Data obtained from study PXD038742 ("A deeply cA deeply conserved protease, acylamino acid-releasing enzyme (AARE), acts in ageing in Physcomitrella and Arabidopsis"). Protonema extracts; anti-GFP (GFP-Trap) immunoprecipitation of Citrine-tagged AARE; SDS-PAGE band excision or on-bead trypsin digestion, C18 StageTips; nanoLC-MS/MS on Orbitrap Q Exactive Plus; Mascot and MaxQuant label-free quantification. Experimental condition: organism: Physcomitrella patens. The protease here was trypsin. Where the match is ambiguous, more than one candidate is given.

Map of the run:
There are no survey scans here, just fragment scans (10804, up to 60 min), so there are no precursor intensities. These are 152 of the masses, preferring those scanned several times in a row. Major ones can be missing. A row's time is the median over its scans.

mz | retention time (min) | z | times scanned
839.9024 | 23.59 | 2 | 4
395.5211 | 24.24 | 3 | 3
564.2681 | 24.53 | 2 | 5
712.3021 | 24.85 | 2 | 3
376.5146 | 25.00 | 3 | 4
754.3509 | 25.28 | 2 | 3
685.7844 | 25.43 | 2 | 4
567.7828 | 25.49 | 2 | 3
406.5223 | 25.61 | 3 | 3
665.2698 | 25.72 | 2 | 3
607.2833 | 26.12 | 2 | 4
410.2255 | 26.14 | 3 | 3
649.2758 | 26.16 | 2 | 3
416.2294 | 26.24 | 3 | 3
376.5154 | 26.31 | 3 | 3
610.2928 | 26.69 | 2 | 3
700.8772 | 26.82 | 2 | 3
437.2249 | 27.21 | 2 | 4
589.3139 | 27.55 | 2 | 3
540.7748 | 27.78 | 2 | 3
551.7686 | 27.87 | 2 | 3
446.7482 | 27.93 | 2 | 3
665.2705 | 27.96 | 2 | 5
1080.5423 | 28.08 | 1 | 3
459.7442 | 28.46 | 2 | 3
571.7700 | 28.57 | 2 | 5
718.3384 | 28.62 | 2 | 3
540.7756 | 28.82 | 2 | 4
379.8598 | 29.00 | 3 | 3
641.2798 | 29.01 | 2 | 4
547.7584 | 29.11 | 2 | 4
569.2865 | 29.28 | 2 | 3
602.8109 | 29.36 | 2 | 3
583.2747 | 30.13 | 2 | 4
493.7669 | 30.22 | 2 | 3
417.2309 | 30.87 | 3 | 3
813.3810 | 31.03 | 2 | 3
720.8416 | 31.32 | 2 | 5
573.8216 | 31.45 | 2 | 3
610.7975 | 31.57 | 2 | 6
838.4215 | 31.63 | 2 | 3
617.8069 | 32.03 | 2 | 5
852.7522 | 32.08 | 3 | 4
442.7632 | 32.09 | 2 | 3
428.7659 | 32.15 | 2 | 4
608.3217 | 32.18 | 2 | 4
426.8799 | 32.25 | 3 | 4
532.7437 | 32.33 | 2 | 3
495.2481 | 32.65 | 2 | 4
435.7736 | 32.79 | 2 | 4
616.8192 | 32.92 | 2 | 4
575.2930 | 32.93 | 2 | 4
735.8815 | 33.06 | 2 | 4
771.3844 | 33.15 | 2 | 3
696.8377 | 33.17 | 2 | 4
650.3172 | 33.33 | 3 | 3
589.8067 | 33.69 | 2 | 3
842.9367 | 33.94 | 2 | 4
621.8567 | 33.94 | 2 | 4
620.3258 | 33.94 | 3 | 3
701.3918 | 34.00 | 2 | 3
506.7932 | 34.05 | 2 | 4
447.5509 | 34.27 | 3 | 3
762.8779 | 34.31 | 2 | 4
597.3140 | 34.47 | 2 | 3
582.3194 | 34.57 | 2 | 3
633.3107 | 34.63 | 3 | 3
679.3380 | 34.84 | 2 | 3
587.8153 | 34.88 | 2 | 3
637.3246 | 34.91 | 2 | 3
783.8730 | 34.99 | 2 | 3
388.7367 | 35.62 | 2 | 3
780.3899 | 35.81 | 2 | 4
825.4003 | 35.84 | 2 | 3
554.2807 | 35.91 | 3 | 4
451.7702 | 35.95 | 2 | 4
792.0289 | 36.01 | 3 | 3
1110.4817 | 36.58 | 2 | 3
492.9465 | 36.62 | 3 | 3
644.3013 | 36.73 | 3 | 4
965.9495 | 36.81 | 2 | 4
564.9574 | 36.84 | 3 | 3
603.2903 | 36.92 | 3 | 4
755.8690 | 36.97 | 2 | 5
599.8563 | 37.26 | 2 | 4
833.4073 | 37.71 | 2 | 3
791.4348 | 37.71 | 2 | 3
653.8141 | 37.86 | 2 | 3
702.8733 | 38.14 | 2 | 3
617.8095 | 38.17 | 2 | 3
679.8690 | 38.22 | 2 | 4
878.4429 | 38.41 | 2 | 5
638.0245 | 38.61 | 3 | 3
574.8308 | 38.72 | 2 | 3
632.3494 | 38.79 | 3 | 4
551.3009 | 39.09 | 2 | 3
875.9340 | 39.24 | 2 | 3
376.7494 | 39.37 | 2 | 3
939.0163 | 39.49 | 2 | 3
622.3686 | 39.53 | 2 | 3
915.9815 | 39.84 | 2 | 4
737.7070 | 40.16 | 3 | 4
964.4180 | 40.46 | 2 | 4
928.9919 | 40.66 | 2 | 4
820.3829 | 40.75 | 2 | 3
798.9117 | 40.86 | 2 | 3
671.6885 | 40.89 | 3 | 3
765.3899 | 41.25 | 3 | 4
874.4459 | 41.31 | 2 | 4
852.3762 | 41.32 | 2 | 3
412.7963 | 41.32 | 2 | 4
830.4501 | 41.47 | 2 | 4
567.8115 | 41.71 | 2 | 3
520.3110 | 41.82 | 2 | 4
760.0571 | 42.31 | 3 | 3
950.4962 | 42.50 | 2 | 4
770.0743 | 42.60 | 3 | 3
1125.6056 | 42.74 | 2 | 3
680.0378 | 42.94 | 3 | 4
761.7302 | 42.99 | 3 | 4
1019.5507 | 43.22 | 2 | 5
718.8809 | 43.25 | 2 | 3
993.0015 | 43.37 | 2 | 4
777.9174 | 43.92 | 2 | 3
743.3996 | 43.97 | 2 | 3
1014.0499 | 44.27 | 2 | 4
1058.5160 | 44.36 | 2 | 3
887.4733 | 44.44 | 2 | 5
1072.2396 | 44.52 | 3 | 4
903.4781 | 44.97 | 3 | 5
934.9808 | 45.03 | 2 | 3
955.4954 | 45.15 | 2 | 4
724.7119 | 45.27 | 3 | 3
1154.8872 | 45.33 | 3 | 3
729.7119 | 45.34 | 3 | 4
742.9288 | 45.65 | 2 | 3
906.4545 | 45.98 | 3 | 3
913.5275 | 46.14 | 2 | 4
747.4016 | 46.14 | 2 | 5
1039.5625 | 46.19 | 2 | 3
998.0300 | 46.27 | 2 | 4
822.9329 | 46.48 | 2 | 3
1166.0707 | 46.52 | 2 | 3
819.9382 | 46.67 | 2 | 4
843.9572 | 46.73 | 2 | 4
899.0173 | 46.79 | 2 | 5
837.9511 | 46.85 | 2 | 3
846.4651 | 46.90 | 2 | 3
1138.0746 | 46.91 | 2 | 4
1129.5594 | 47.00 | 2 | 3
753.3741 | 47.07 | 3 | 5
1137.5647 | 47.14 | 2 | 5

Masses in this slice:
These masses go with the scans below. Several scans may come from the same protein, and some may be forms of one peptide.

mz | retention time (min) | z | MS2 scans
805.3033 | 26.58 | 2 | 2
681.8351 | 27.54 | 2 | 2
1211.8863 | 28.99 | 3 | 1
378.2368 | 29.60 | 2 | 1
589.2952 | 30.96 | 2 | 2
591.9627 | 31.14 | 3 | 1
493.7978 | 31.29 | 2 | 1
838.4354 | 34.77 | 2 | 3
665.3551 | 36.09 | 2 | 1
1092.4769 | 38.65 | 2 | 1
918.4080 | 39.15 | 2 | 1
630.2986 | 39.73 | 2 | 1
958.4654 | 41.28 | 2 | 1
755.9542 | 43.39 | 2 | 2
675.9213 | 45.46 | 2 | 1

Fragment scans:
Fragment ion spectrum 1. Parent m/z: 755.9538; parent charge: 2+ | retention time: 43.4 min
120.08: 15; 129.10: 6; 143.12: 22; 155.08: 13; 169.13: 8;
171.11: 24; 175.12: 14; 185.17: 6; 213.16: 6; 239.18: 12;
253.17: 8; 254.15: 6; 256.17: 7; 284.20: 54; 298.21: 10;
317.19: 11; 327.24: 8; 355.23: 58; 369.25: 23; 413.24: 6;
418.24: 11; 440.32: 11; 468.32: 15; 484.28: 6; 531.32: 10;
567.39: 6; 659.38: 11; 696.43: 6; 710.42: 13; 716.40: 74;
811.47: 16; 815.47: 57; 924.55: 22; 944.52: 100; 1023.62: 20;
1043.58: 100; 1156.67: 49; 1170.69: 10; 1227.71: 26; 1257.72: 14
What each peak is: {"175.12": "y1", "317.19": "y3", "418.24": "y4", "531.32": "y5", "659.38": "y6", "716.40": "y7", "815.47": "y8", "944.52": "y9", "1043.58": "y10", "1156.67": "y11", "1227.71": "y12", "171.11": "b2", "284.20": "b3", "355.23": "b4", "468.32": "b5", "567.39": "b6", "696.43": "b7", "143.12": "a2", "327.24": "a4", "440.32": "a5", "185.17": "VL-CO internal", "213.16": "VL internal", "298.21": "LAL internal", "413.24": "ALVE internal"}
Peptide call: AVLALVEVGQITAAR
Assignment confidence: confident, 99%

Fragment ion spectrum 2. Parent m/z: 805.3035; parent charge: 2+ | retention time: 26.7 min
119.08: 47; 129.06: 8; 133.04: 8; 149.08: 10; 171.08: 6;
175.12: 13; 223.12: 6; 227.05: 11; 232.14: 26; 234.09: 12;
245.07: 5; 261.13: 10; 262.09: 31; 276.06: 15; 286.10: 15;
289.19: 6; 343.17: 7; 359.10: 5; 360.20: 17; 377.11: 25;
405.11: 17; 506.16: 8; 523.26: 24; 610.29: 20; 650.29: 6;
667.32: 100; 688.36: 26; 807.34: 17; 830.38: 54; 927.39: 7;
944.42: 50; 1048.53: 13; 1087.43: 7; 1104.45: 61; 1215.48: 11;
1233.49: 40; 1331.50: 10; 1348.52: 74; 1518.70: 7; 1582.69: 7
What each peak is: {"175.12": "y1", "232.14": "y2", "360.20": "y3", "523.26": "y4", "610.29": "y5", "667.32": "y6", "830.38": "y7", "944.42": "y8", "1104.45": "y9", "1233.49": "y10", "1348.52": "y11", "262.09": "b2", "377.11": "b3", "506.16": "b4", "343.17": "y3-NH3", "650.29": "y6-NH3", "927.39": "y8-NH3", "1087.43": "y9-NH3", "1215.48": "y10-H2O", "1331.50": "y11-NH3", "359.10": "b3-H2O", "234.09": "a2", "245.07": "DE internal", "276.06": "C(+57.02)D internal", "405.11": "C(+57.02)DE internal", "133.04": "immonium C(cam)"}
Peptide call: TC(+57.02)DEC(+57.02)NYGSYQGR
Assignment confidence: confident, 99%

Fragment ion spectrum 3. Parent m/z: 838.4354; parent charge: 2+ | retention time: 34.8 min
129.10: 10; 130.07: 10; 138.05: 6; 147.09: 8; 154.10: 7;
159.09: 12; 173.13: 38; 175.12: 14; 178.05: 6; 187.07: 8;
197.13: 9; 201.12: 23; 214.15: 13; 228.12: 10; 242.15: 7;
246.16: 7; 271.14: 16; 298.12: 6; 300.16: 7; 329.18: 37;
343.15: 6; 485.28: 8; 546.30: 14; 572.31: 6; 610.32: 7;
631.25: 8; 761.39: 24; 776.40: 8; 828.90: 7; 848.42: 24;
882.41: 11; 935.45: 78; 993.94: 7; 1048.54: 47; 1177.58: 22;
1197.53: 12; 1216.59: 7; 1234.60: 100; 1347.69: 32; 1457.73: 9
What each peak is: {"175.12": "y1", "546.30": "y6", "761.39": "y8", "848.42": "y9", "935.45": "y10", "1048.54": "y11", "1177.58": "y12", "1234.60": "y13", "1347.69": "y14", "201.12": "b2", "329.18": "b3", "1216.59": "y13-H2O", "1457.73": "y15-H2O", "610.32": "b6-H2O", "173.13": "a2", "187.07": "GE internal", "214.15": "IQ-CO internal", "242.15": "IQ internal", "300.16": "IGE internal"}
Peptide call: SIQIGEISSSQGGSVAR
Assignment confidence: confident, 99%

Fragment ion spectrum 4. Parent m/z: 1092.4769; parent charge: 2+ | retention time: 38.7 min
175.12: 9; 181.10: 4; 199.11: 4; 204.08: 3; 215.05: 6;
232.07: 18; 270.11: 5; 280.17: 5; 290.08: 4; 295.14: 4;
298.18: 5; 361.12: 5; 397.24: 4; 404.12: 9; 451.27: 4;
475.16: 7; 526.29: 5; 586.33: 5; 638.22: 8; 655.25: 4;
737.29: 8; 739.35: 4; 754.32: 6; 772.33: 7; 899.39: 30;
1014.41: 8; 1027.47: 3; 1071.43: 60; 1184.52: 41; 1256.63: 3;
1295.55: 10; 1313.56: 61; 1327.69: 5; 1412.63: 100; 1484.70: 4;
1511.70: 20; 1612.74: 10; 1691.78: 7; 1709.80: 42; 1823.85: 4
What each peak is: {"175.12": "y1", "451.27": "y3", "739.35": "y5", "899.39": "y6", "1014.41": "y7", "1071.43": "y8", "1184.52": "y9", "1313.56": "y10", "1412.63": "y11", "1511.70": "y12", "1612.74": "y13", "1709.80": "y14", "1823.85": "y15", "232.07": "b2", "361.12": "b3", "475.16": "b4", "772.33": "b7", "1295.55": "y10-H2O", "1691.78": "y14-H2O", "655.25": "b6-H2O", "754.32": "b7-H2O", "204.08": "a2", "181.10": "PT-H2O internal", "199.11": "PT internal", "280.17": "PTV-H2O internal", "290.08": "C(+57.02)E internal", "298.18": "PTV internal", "397.24": "PTVV internal", "404.12": "C(+57.02)EN internal", "526.29": "PTVVE internal"}
Peptide call: AC(+57.02)ENPTVVEIGDC(+57.02)C(+57.02)QYLR
Assignment confidence: confident, 99%

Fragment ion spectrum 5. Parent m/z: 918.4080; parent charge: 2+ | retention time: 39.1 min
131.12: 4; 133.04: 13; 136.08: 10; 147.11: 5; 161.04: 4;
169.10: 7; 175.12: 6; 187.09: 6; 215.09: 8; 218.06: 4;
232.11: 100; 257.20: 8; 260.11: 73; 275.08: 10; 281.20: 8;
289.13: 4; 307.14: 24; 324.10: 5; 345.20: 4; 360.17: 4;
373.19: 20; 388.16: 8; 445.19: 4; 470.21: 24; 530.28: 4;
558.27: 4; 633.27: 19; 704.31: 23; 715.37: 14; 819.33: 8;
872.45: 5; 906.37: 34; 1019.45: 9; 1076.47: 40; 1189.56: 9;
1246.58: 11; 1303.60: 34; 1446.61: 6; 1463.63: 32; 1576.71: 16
What each peak is: {"147.11": "y1", "307.14": "y2", "470.21": "y3", "633.27": "y4", "704.31": "y5", "819.33": "y6", "906.37": "y7", "1019.45": "y8", "1076.47": "y9", "1189.56": "y10", "1246.58": "y11", "1303.60": "y12", "1463.63": "y13", "1576.71": "y14", "260.11": "b2", "373.19": "b3", "289.13": "y2-H2O", "1446.61": "y13-NH3", "133.04": "a1", "232.11": "a2", "345.20": "a3", "218.06": "C(+57.02)G internal", "275.08": "C(+57.02)GG internal", "324.10": "YC(+57.02) internal", "388.16": "IC(+57.02)GG internal", "136.08": "immonium Y"}
Peptide call: C(+57.02)VIC(+57.02)GGLGISDAYYC(+57.02)K
Assignment confidence: confident, 99%

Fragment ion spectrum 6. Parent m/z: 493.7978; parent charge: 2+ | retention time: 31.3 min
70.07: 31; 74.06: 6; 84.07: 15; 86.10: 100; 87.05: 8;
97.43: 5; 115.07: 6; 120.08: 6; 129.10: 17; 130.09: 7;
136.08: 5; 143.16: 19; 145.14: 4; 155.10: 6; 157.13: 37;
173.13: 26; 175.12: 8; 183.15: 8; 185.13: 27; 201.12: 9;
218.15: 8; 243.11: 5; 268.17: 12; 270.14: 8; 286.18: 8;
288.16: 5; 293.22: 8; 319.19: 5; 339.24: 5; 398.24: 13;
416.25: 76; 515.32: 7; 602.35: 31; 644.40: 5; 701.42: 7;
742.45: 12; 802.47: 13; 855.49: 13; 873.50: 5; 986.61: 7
What each peak is: {"218.15": "y2", "416.25": "y4", "515.32": "y5", "602.35": "y6", "701.42": "y7", "802.47": "y8", "873.50": "y9", "185.13": "b2", "286.18": "b3", "129.10": "y1-H2O", "130.09": "y1-NH3", "201.12": "y2-NH3", "398.24": "y4-H2O", "855.49": "y9-H2O", "268.17": "b3-H2O", "157.13": "a2", "270.14": "PTA internal", "288.16": "TVS internal", "70.07": "immonium P", "74.06": "immonium T", "86.10": "immonium L/I"}
Peptide call: IATVSVPTAK
Assignment confidence: confident, 99%

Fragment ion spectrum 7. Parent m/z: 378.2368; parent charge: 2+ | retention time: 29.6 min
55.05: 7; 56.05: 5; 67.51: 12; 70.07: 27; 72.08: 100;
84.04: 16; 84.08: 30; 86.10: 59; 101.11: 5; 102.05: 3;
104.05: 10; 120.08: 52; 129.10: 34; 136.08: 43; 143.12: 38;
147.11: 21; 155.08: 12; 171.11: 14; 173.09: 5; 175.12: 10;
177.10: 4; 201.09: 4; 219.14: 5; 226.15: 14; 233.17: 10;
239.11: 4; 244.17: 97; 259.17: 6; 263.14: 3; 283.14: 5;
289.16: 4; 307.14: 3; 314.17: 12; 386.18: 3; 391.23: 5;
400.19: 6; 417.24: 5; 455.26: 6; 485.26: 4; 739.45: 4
What each peak is: {"147.11": "y1", "244.17": "y2", "171.11": "b2", "129.10": "y1-H2O", "226.15": "y2-H2O", "143.12": "a2", "173.09": "AE-CO internal", "201.09": "AE internal", "314.17": "AEL internal", "70.07": "immonium P", "72.08": "immonium V", "84.04": "immonium E-H2O", "84.08": "immonium K-NH3", "86.10": "immonium L/I", "101.11": "immonium K", "102.05": "immonium E"}
Peptide call: VAELVPK
Assignment confidence: fairly confident, 90%

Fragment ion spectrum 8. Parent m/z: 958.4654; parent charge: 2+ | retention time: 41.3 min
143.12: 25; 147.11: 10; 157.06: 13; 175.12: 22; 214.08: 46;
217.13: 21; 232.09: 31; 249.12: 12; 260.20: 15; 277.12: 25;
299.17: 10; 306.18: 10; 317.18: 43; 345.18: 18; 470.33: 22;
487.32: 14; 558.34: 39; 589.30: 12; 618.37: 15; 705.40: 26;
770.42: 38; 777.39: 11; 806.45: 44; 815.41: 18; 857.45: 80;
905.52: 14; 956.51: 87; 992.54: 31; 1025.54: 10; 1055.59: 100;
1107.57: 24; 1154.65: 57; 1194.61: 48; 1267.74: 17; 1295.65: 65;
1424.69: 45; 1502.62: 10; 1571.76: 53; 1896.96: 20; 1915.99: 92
What each peak is: {"147.11": "y1", "260.20": "y2", "487.32": "y4", "618.37": "y5", "705.40": "y6", "806.45": "y7", "905.52": "y8", "992.54": "y9", "1107.57": "y10", "1194.61": "y11", "1295.65": "y12", "1424.69": "y13", "1571.76": "y14", "232.09": "b3", "345.18": "b4", "589.30": "y11-NH3++", "157.06": "b2-H2O", "214.08": "b3-H2O", "317.18": "a4", "249.12": "FE-CO internal", "277.12": "FE internal"}
Peptide call: SSGIFETSDSVTSMQVLK
Assignment confidence: confident, 99%

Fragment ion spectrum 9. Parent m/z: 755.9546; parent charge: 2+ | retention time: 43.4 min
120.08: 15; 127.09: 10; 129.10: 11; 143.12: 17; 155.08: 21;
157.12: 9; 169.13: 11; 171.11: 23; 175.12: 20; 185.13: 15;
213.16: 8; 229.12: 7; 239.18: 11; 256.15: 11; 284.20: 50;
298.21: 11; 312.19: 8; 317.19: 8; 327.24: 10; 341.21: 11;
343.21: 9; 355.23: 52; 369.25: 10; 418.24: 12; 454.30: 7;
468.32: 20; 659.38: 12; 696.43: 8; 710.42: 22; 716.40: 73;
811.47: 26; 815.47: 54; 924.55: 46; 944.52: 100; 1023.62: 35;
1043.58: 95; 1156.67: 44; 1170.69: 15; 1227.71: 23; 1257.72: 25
The same precursor as scan 1 and at about the same time. Recurring here: scan 1's y4, y6, y7, y8, y9, y10, y11 and y12.
What each peak is: {"175.12": "y1", "317.19": "y3", "418.24": "y4", "659.38": "y6", "716.40": "y7", "815.47": "y8", "944.52": "y9", "1043.58": "y10", "1156.67": "y11", "1227.71": "y12", "171.11": "b2", "284.20": "b3", "355.23": "b4", "468.32": "b5", "696.43": "b7", "143.12": "a2", "327.24": "a4", "185.13": "LA internal", "213.16": "VL internal", "229.12": "VE internal", "298.21": "LAL internal"}
Peptide call: AVLALVEVGQITAAR
Assignment confidence: confident, 99%

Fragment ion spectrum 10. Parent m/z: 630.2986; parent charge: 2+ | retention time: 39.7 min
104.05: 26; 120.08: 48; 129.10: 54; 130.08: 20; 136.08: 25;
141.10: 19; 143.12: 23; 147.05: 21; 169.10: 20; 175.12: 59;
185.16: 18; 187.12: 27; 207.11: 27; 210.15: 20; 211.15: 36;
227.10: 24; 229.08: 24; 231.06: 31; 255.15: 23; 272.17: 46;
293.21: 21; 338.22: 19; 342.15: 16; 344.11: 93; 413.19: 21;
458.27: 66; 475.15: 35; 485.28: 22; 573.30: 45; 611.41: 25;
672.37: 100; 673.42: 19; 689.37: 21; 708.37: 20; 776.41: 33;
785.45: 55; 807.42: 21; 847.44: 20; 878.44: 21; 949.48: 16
What each peak is: {"175.12": "y1", "272.17": "y2", "458.27": "y4", "573.30": "y5", "672.37": "y6", "785.45": "y7", "229.08": "b2", "344.11": "b3", "475.15": "b4", "255.15": "y2-NH3", "231.06": "DD internal", "104.05": "immonium M"}
Peptide call: (+42.01)-ADDMIVDSVPR
Assignment confidence: confident, 99%

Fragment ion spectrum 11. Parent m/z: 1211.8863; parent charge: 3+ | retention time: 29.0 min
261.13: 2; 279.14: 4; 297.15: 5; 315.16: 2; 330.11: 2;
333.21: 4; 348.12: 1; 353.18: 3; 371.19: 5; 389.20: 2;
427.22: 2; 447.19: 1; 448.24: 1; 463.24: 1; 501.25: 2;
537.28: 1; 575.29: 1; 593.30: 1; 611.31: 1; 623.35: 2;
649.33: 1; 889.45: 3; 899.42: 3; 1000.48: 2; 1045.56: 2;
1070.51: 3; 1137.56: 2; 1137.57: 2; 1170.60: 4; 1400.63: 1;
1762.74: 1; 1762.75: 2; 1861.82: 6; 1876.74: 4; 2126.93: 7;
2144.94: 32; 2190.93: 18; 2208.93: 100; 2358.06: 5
What each peak is: none
Peptide call: none found

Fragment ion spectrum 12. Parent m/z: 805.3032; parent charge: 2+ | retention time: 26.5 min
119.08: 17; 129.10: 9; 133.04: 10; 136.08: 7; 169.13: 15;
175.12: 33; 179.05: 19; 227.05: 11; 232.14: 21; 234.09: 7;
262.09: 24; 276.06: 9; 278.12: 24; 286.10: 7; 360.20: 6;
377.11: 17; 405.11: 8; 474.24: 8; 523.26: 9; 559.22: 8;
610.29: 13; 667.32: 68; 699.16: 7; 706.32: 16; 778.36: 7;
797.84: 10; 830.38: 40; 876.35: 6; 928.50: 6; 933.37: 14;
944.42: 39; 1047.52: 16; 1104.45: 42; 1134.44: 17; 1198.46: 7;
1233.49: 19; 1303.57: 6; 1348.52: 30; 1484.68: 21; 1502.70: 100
The same precursor as scan 2 and at about the same time. Recurring here: that scan's y4, y5, y6, y7, y8, y9, y10 and y11.
What each peak is: {"175.12": "y1", "232.14": "y2", "360.20": "y3", "523.26": "y4", "610.29": "y5", "667.32": "y6", "830.38": "y7", "944.42": "y8", "1104.45": "y9", "1233.49": "y10", "1348.52": "y11", "262.09": "b2", "377.11": "b3", "234.09": "a2", "276.06": "C(+57.02)D internal", "405.11": "C(+57.02)DE internal", "133.04": "immonium C(cam)", "136.08": "immonium Y"}
Peptide call: TC(+57.02)DEC(+57.02)NYGSYQGR
Assignment confidence: confident, 99%

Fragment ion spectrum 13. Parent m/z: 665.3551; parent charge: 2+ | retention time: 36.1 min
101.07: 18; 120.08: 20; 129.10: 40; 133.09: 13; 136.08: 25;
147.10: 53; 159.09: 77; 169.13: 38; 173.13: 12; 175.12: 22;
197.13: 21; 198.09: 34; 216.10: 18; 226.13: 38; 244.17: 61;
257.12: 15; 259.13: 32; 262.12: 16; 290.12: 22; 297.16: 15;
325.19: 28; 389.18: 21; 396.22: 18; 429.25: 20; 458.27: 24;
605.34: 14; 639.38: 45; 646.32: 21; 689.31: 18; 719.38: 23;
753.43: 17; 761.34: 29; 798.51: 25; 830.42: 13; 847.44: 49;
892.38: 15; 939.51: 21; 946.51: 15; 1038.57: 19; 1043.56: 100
What each peak is: {"798.51": "y8", "216.10": "b2", "129.10": "y1-H2O", "198.09": "b2-H2O"}
Peptide call: TNNDSPVISALAK
Assignment confidence: tentative, 60%

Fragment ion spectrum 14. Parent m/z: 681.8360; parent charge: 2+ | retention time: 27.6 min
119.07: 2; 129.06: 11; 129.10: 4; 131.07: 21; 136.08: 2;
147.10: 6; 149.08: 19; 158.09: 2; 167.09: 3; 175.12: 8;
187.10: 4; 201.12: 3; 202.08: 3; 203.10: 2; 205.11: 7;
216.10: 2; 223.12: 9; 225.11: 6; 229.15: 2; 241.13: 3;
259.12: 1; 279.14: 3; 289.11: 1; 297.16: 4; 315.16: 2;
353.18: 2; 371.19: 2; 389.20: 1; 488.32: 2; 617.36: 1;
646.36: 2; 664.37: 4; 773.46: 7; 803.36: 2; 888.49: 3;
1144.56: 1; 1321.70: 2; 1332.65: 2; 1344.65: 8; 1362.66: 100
What each peak is: {"175.12": "y1", "488.32": "y4", "617.36": "y5", "773.46": "y6", "888.49": "y7", "202.08": "b2", "158.09": "y1-NH3", "1144.56": "y10-NH3", "1362.66": "p"}
Peptide call: SNSGEDREILSR
Assignment confidence: fairly confident, 90%

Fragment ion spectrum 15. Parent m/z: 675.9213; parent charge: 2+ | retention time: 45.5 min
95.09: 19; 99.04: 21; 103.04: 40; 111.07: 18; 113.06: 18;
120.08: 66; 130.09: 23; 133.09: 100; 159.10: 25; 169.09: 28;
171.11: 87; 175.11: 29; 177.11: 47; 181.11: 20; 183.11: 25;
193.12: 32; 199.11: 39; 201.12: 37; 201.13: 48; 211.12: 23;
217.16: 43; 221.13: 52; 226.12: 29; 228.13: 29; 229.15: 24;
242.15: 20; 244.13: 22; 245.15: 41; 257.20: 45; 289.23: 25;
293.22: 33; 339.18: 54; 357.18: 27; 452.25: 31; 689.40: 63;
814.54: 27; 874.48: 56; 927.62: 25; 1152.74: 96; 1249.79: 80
What each peak is: {"814.54": "y7", "927.62": "y8", "1152.74": "y10", "1249.79": "y11", "199.11": "b2", "130.09": "y1-NH3", "171.11": "a2"}
Peptide call: TPPQLLQLLSLK
Assignment confidence: fairly confident, 90%

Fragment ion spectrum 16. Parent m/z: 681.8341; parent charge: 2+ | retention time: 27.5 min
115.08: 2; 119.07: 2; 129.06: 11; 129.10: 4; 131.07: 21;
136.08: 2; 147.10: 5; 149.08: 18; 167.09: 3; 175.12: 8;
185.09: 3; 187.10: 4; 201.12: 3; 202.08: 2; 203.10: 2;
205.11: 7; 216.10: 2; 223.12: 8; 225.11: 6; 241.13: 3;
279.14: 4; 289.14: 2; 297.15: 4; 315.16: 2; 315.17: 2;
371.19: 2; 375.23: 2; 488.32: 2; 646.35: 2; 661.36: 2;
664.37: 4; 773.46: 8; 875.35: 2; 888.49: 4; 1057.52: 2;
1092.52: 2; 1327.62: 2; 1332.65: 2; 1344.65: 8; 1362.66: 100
Same precursor as scan 14 and at about the same time. The peaks in common include that scan's b2, y1, y4, y6 and y7.
What each peak is: {"175.12": "y1", "375.23": "y3", "488.32": "y4", "773.46": "y6", "888.49": "y7", "202.08": "b2", "875.35": "b8", "1057.52": "y9-NH3", "1362.66": "p"}
Peptide call: SNSGEDREILSR
Assignment confidence: fairly confident, 90%

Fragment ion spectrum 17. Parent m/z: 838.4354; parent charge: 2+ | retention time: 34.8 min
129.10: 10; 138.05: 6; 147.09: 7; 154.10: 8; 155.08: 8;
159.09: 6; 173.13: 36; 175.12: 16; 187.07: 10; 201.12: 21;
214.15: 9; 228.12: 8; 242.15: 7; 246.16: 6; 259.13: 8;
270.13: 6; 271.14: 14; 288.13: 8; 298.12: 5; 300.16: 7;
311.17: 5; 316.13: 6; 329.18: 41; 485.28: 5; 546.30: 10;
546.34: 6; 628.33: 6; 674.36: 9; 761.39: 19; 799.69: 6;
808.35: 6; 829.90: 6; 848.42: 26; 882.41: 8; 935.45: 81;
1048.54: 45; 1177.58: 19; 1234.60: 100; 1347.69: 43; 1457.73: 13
Same precursor as scan 3 and at about the same time. The peaks in common include that scan's y6, y8, y9, y10, y11, y12, y13 and y14.
What each peak is: {"175.12": "y1", "246.16": "y2", "546.30": "y6", "674.36": "y7", "761.39": "y8", "848.42": "y9", "935.45": "y10", "1048.54": "y11", "1177.58": "y12", "1234.60": "y13", "1347.69": "y14", "201.12": "b2", "329.18": "b3", "628.33": "b6", "1457.73": "y15-H2O", "311.17": "b3-H2O", "173.13": "a2", "187.07": "GE internal", "214.15": "IQ-CO internal", "242.15": "IQ internal", "300.16": "IGE internal"}
Peptide call: SIQIGEISSSQGGSVAR
Assignment confidence: confident, 99%

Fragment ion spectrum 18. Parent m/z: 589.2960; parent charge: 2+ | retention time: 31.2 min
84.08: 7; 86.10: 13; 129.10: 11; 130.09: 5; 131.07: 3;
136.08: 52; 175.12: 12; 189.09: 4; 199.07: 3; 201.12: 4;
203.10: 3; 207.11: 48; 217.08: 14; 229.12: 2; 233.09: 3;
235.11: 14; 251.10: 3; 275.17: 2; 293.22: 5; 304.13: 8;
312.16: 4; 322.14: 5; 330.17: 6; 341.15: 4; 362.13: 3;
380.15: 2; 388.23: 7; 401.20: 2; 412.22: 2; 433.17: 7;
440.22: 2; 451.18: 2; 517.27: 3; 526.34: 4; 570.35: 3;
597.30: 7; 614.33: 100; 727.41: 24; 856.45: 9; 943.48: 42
What each peak is: {"175.12": "y1", "388.23": "y3", "517.27": "y4", "614.33": "y5", "727.41": "y6", "856.45": "y7", "943.48": "y8", "235.11": "b2", "322.14": "b3", "451.18": "b4", "597.30": "y5-NH3", "304.13": "b3-H2O", "433.17": "b4-H2O", "207.11": "a2", "189.09": "SE-CO internal", "199.07": "SE-H2O internal", "217.08": "SE internal", "233.09": "YS-H2O internal", "251.10": "YS internal", "312.16": "SEL-H2O internal", "330.17": "SEL internal", "341.15": "PEN internal", "362.13": "YSE-H2O internal", "380.15": "YSE internal", "440.22": "PENV internal", "86.10": "immonium L/I", "136.08": "immonium Y"}
Peptide call: AYSELPENVR
Assignment confidence: confident, 99%

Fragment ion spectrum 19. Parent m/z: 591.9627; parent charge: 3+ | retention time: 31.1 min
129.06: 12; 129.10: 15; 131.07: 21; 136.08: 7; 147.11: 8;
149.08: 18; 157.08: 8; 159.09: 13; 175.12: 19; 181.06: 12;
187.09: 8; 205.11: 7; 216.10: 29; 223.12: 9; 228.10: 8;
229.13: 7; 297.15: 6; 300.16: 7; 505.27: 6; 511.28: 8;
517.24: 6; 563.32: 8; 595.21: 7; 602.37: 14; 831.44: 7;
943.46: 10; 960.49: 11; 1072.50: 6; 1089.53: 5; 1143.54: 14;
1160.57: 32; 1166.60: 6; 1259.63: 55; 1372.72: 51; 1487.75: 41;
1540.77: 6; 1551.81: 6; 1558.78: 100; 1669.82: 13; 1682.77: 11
What each peak is: {"175.12": "y1", "602.37": "y5", "831.44": "y7", "960.49": "y8", "1089.53": "y9", "1160.57": "y10", "1259.63": "y11", "1372.72": "y12", "1487.75": "y13", "1558.78": "y14", "216.10": "b2", "943.46": "y8-NH3", "1072.50": "y9-NH3", "1143.54": "y10-NH3", "1540.77": "y14-H2O", "1669.82": "y15-NH3", "300.16": "ADI internal"}
Peptide call: SQADIVAEENDRALSR
Assignment confidence: confident, 99%

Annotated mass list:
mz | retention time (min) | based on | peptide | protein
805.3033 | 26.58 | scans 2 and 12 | TC(+57.02)DEC(+57.02)NYGSYQGR | PHD finger-like domain-containing protein 5A (A9SQ72)
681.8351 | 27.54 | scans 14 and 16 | SNSGEDREILSR | Spatacsin C-terminal domain-containing protein (A0A2K1JYX4)
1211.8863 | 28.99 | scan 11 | no label | -
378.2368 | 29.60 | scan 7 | VAELVPK | Signal recognition particle 19 kDa protein (A0A2K1KV03)
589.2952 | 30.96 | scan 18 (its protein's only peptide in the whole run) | AYSELPENVR | Eukaryotic translation initiation factor 4C (A9RER3) (rests on one peptide)
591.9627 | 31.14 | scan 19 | SQADIVAEENDRALSR | Spatacsin C-terminal domain-containing protein (A0A2K1JYX4)
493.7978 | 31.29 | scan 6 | IATVSVPTAK | Spatacsin C-terminal domain-containing protein (A0A2K1JYX4)
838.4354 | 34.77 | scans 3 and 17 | SIQIGEISSSQGGSVAR | Spatacsin C-terminal domain-containing protein (A0A2K1JYX4)
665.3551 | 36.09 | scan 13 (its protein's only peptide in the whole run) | TNNDSPVISALAK (uncertain) | ATP-polyphosphate phosphotransferase (A0A2K1KZT5), if the peptide is right (rests on one peptide)
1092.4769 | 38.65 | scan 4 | AC(+57.02)ENPTVVEIGDC(+57.02)C(+57.02)QYLR | Signal recognition particle 19 kDa protein (A0A2K1KV03)
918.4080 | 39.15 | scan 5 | C(+57.02)VIC(+57.02)GGLGISDAYYC(+57.02)K | PHD finger-like domain-containing protein 5A (A9SQ72)
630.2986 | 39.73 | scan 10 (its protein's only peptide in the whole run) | (+42.01)-ADDMIVDSVPR | AAA+ ATPase domain-containing protein (A0A2K1JKU5) (rests on one peptide)
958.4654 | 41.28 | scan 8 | SSGIFETSDSVTSMQVLK | Spatacsin C-terminal domain-containing protein (A0A2K1JYX4)
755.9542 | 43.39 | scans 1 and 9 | AVLALVEVGQITAAR | Spatacsin C-terminal domain-containing protein (A0A2K1JYX4)
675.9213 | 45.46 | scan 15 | TPPQLLQLLSLK | Spatacsin C-terminal domain-containing protein (A0A2K1JYX4)

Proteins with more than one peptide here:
- Scans 1, 3, 6, 8, 9, 14, 15, 16, 17 and 19: 7 peptides of Spatacsin C-terminal domain-containing protein (LOC112288036, A0A2K1JYX4, Physcomitrium patens). These scans cover residues 2681-2696, 2699-2715, 2762-2773, 2823-2837, 2861-2870, 2887-2904 and 2943-2954 of its 3412 residues.
- Scans 2, 5 and 12: 2 peptides of PHD finger-like domain-containing protein 5A (LOC112283523, A9SQ72, Physcomitrium patens). These scans cover residues 45-73 of its 110 residues.
- Scans 4 and 7: 2 peptides of Signal recognition particle 19 kDa protein (LOC112279314, A0A2K1KV03, Physcomitrium patens). These scans cover residues 39-56 and 103-109 of its 142 residues.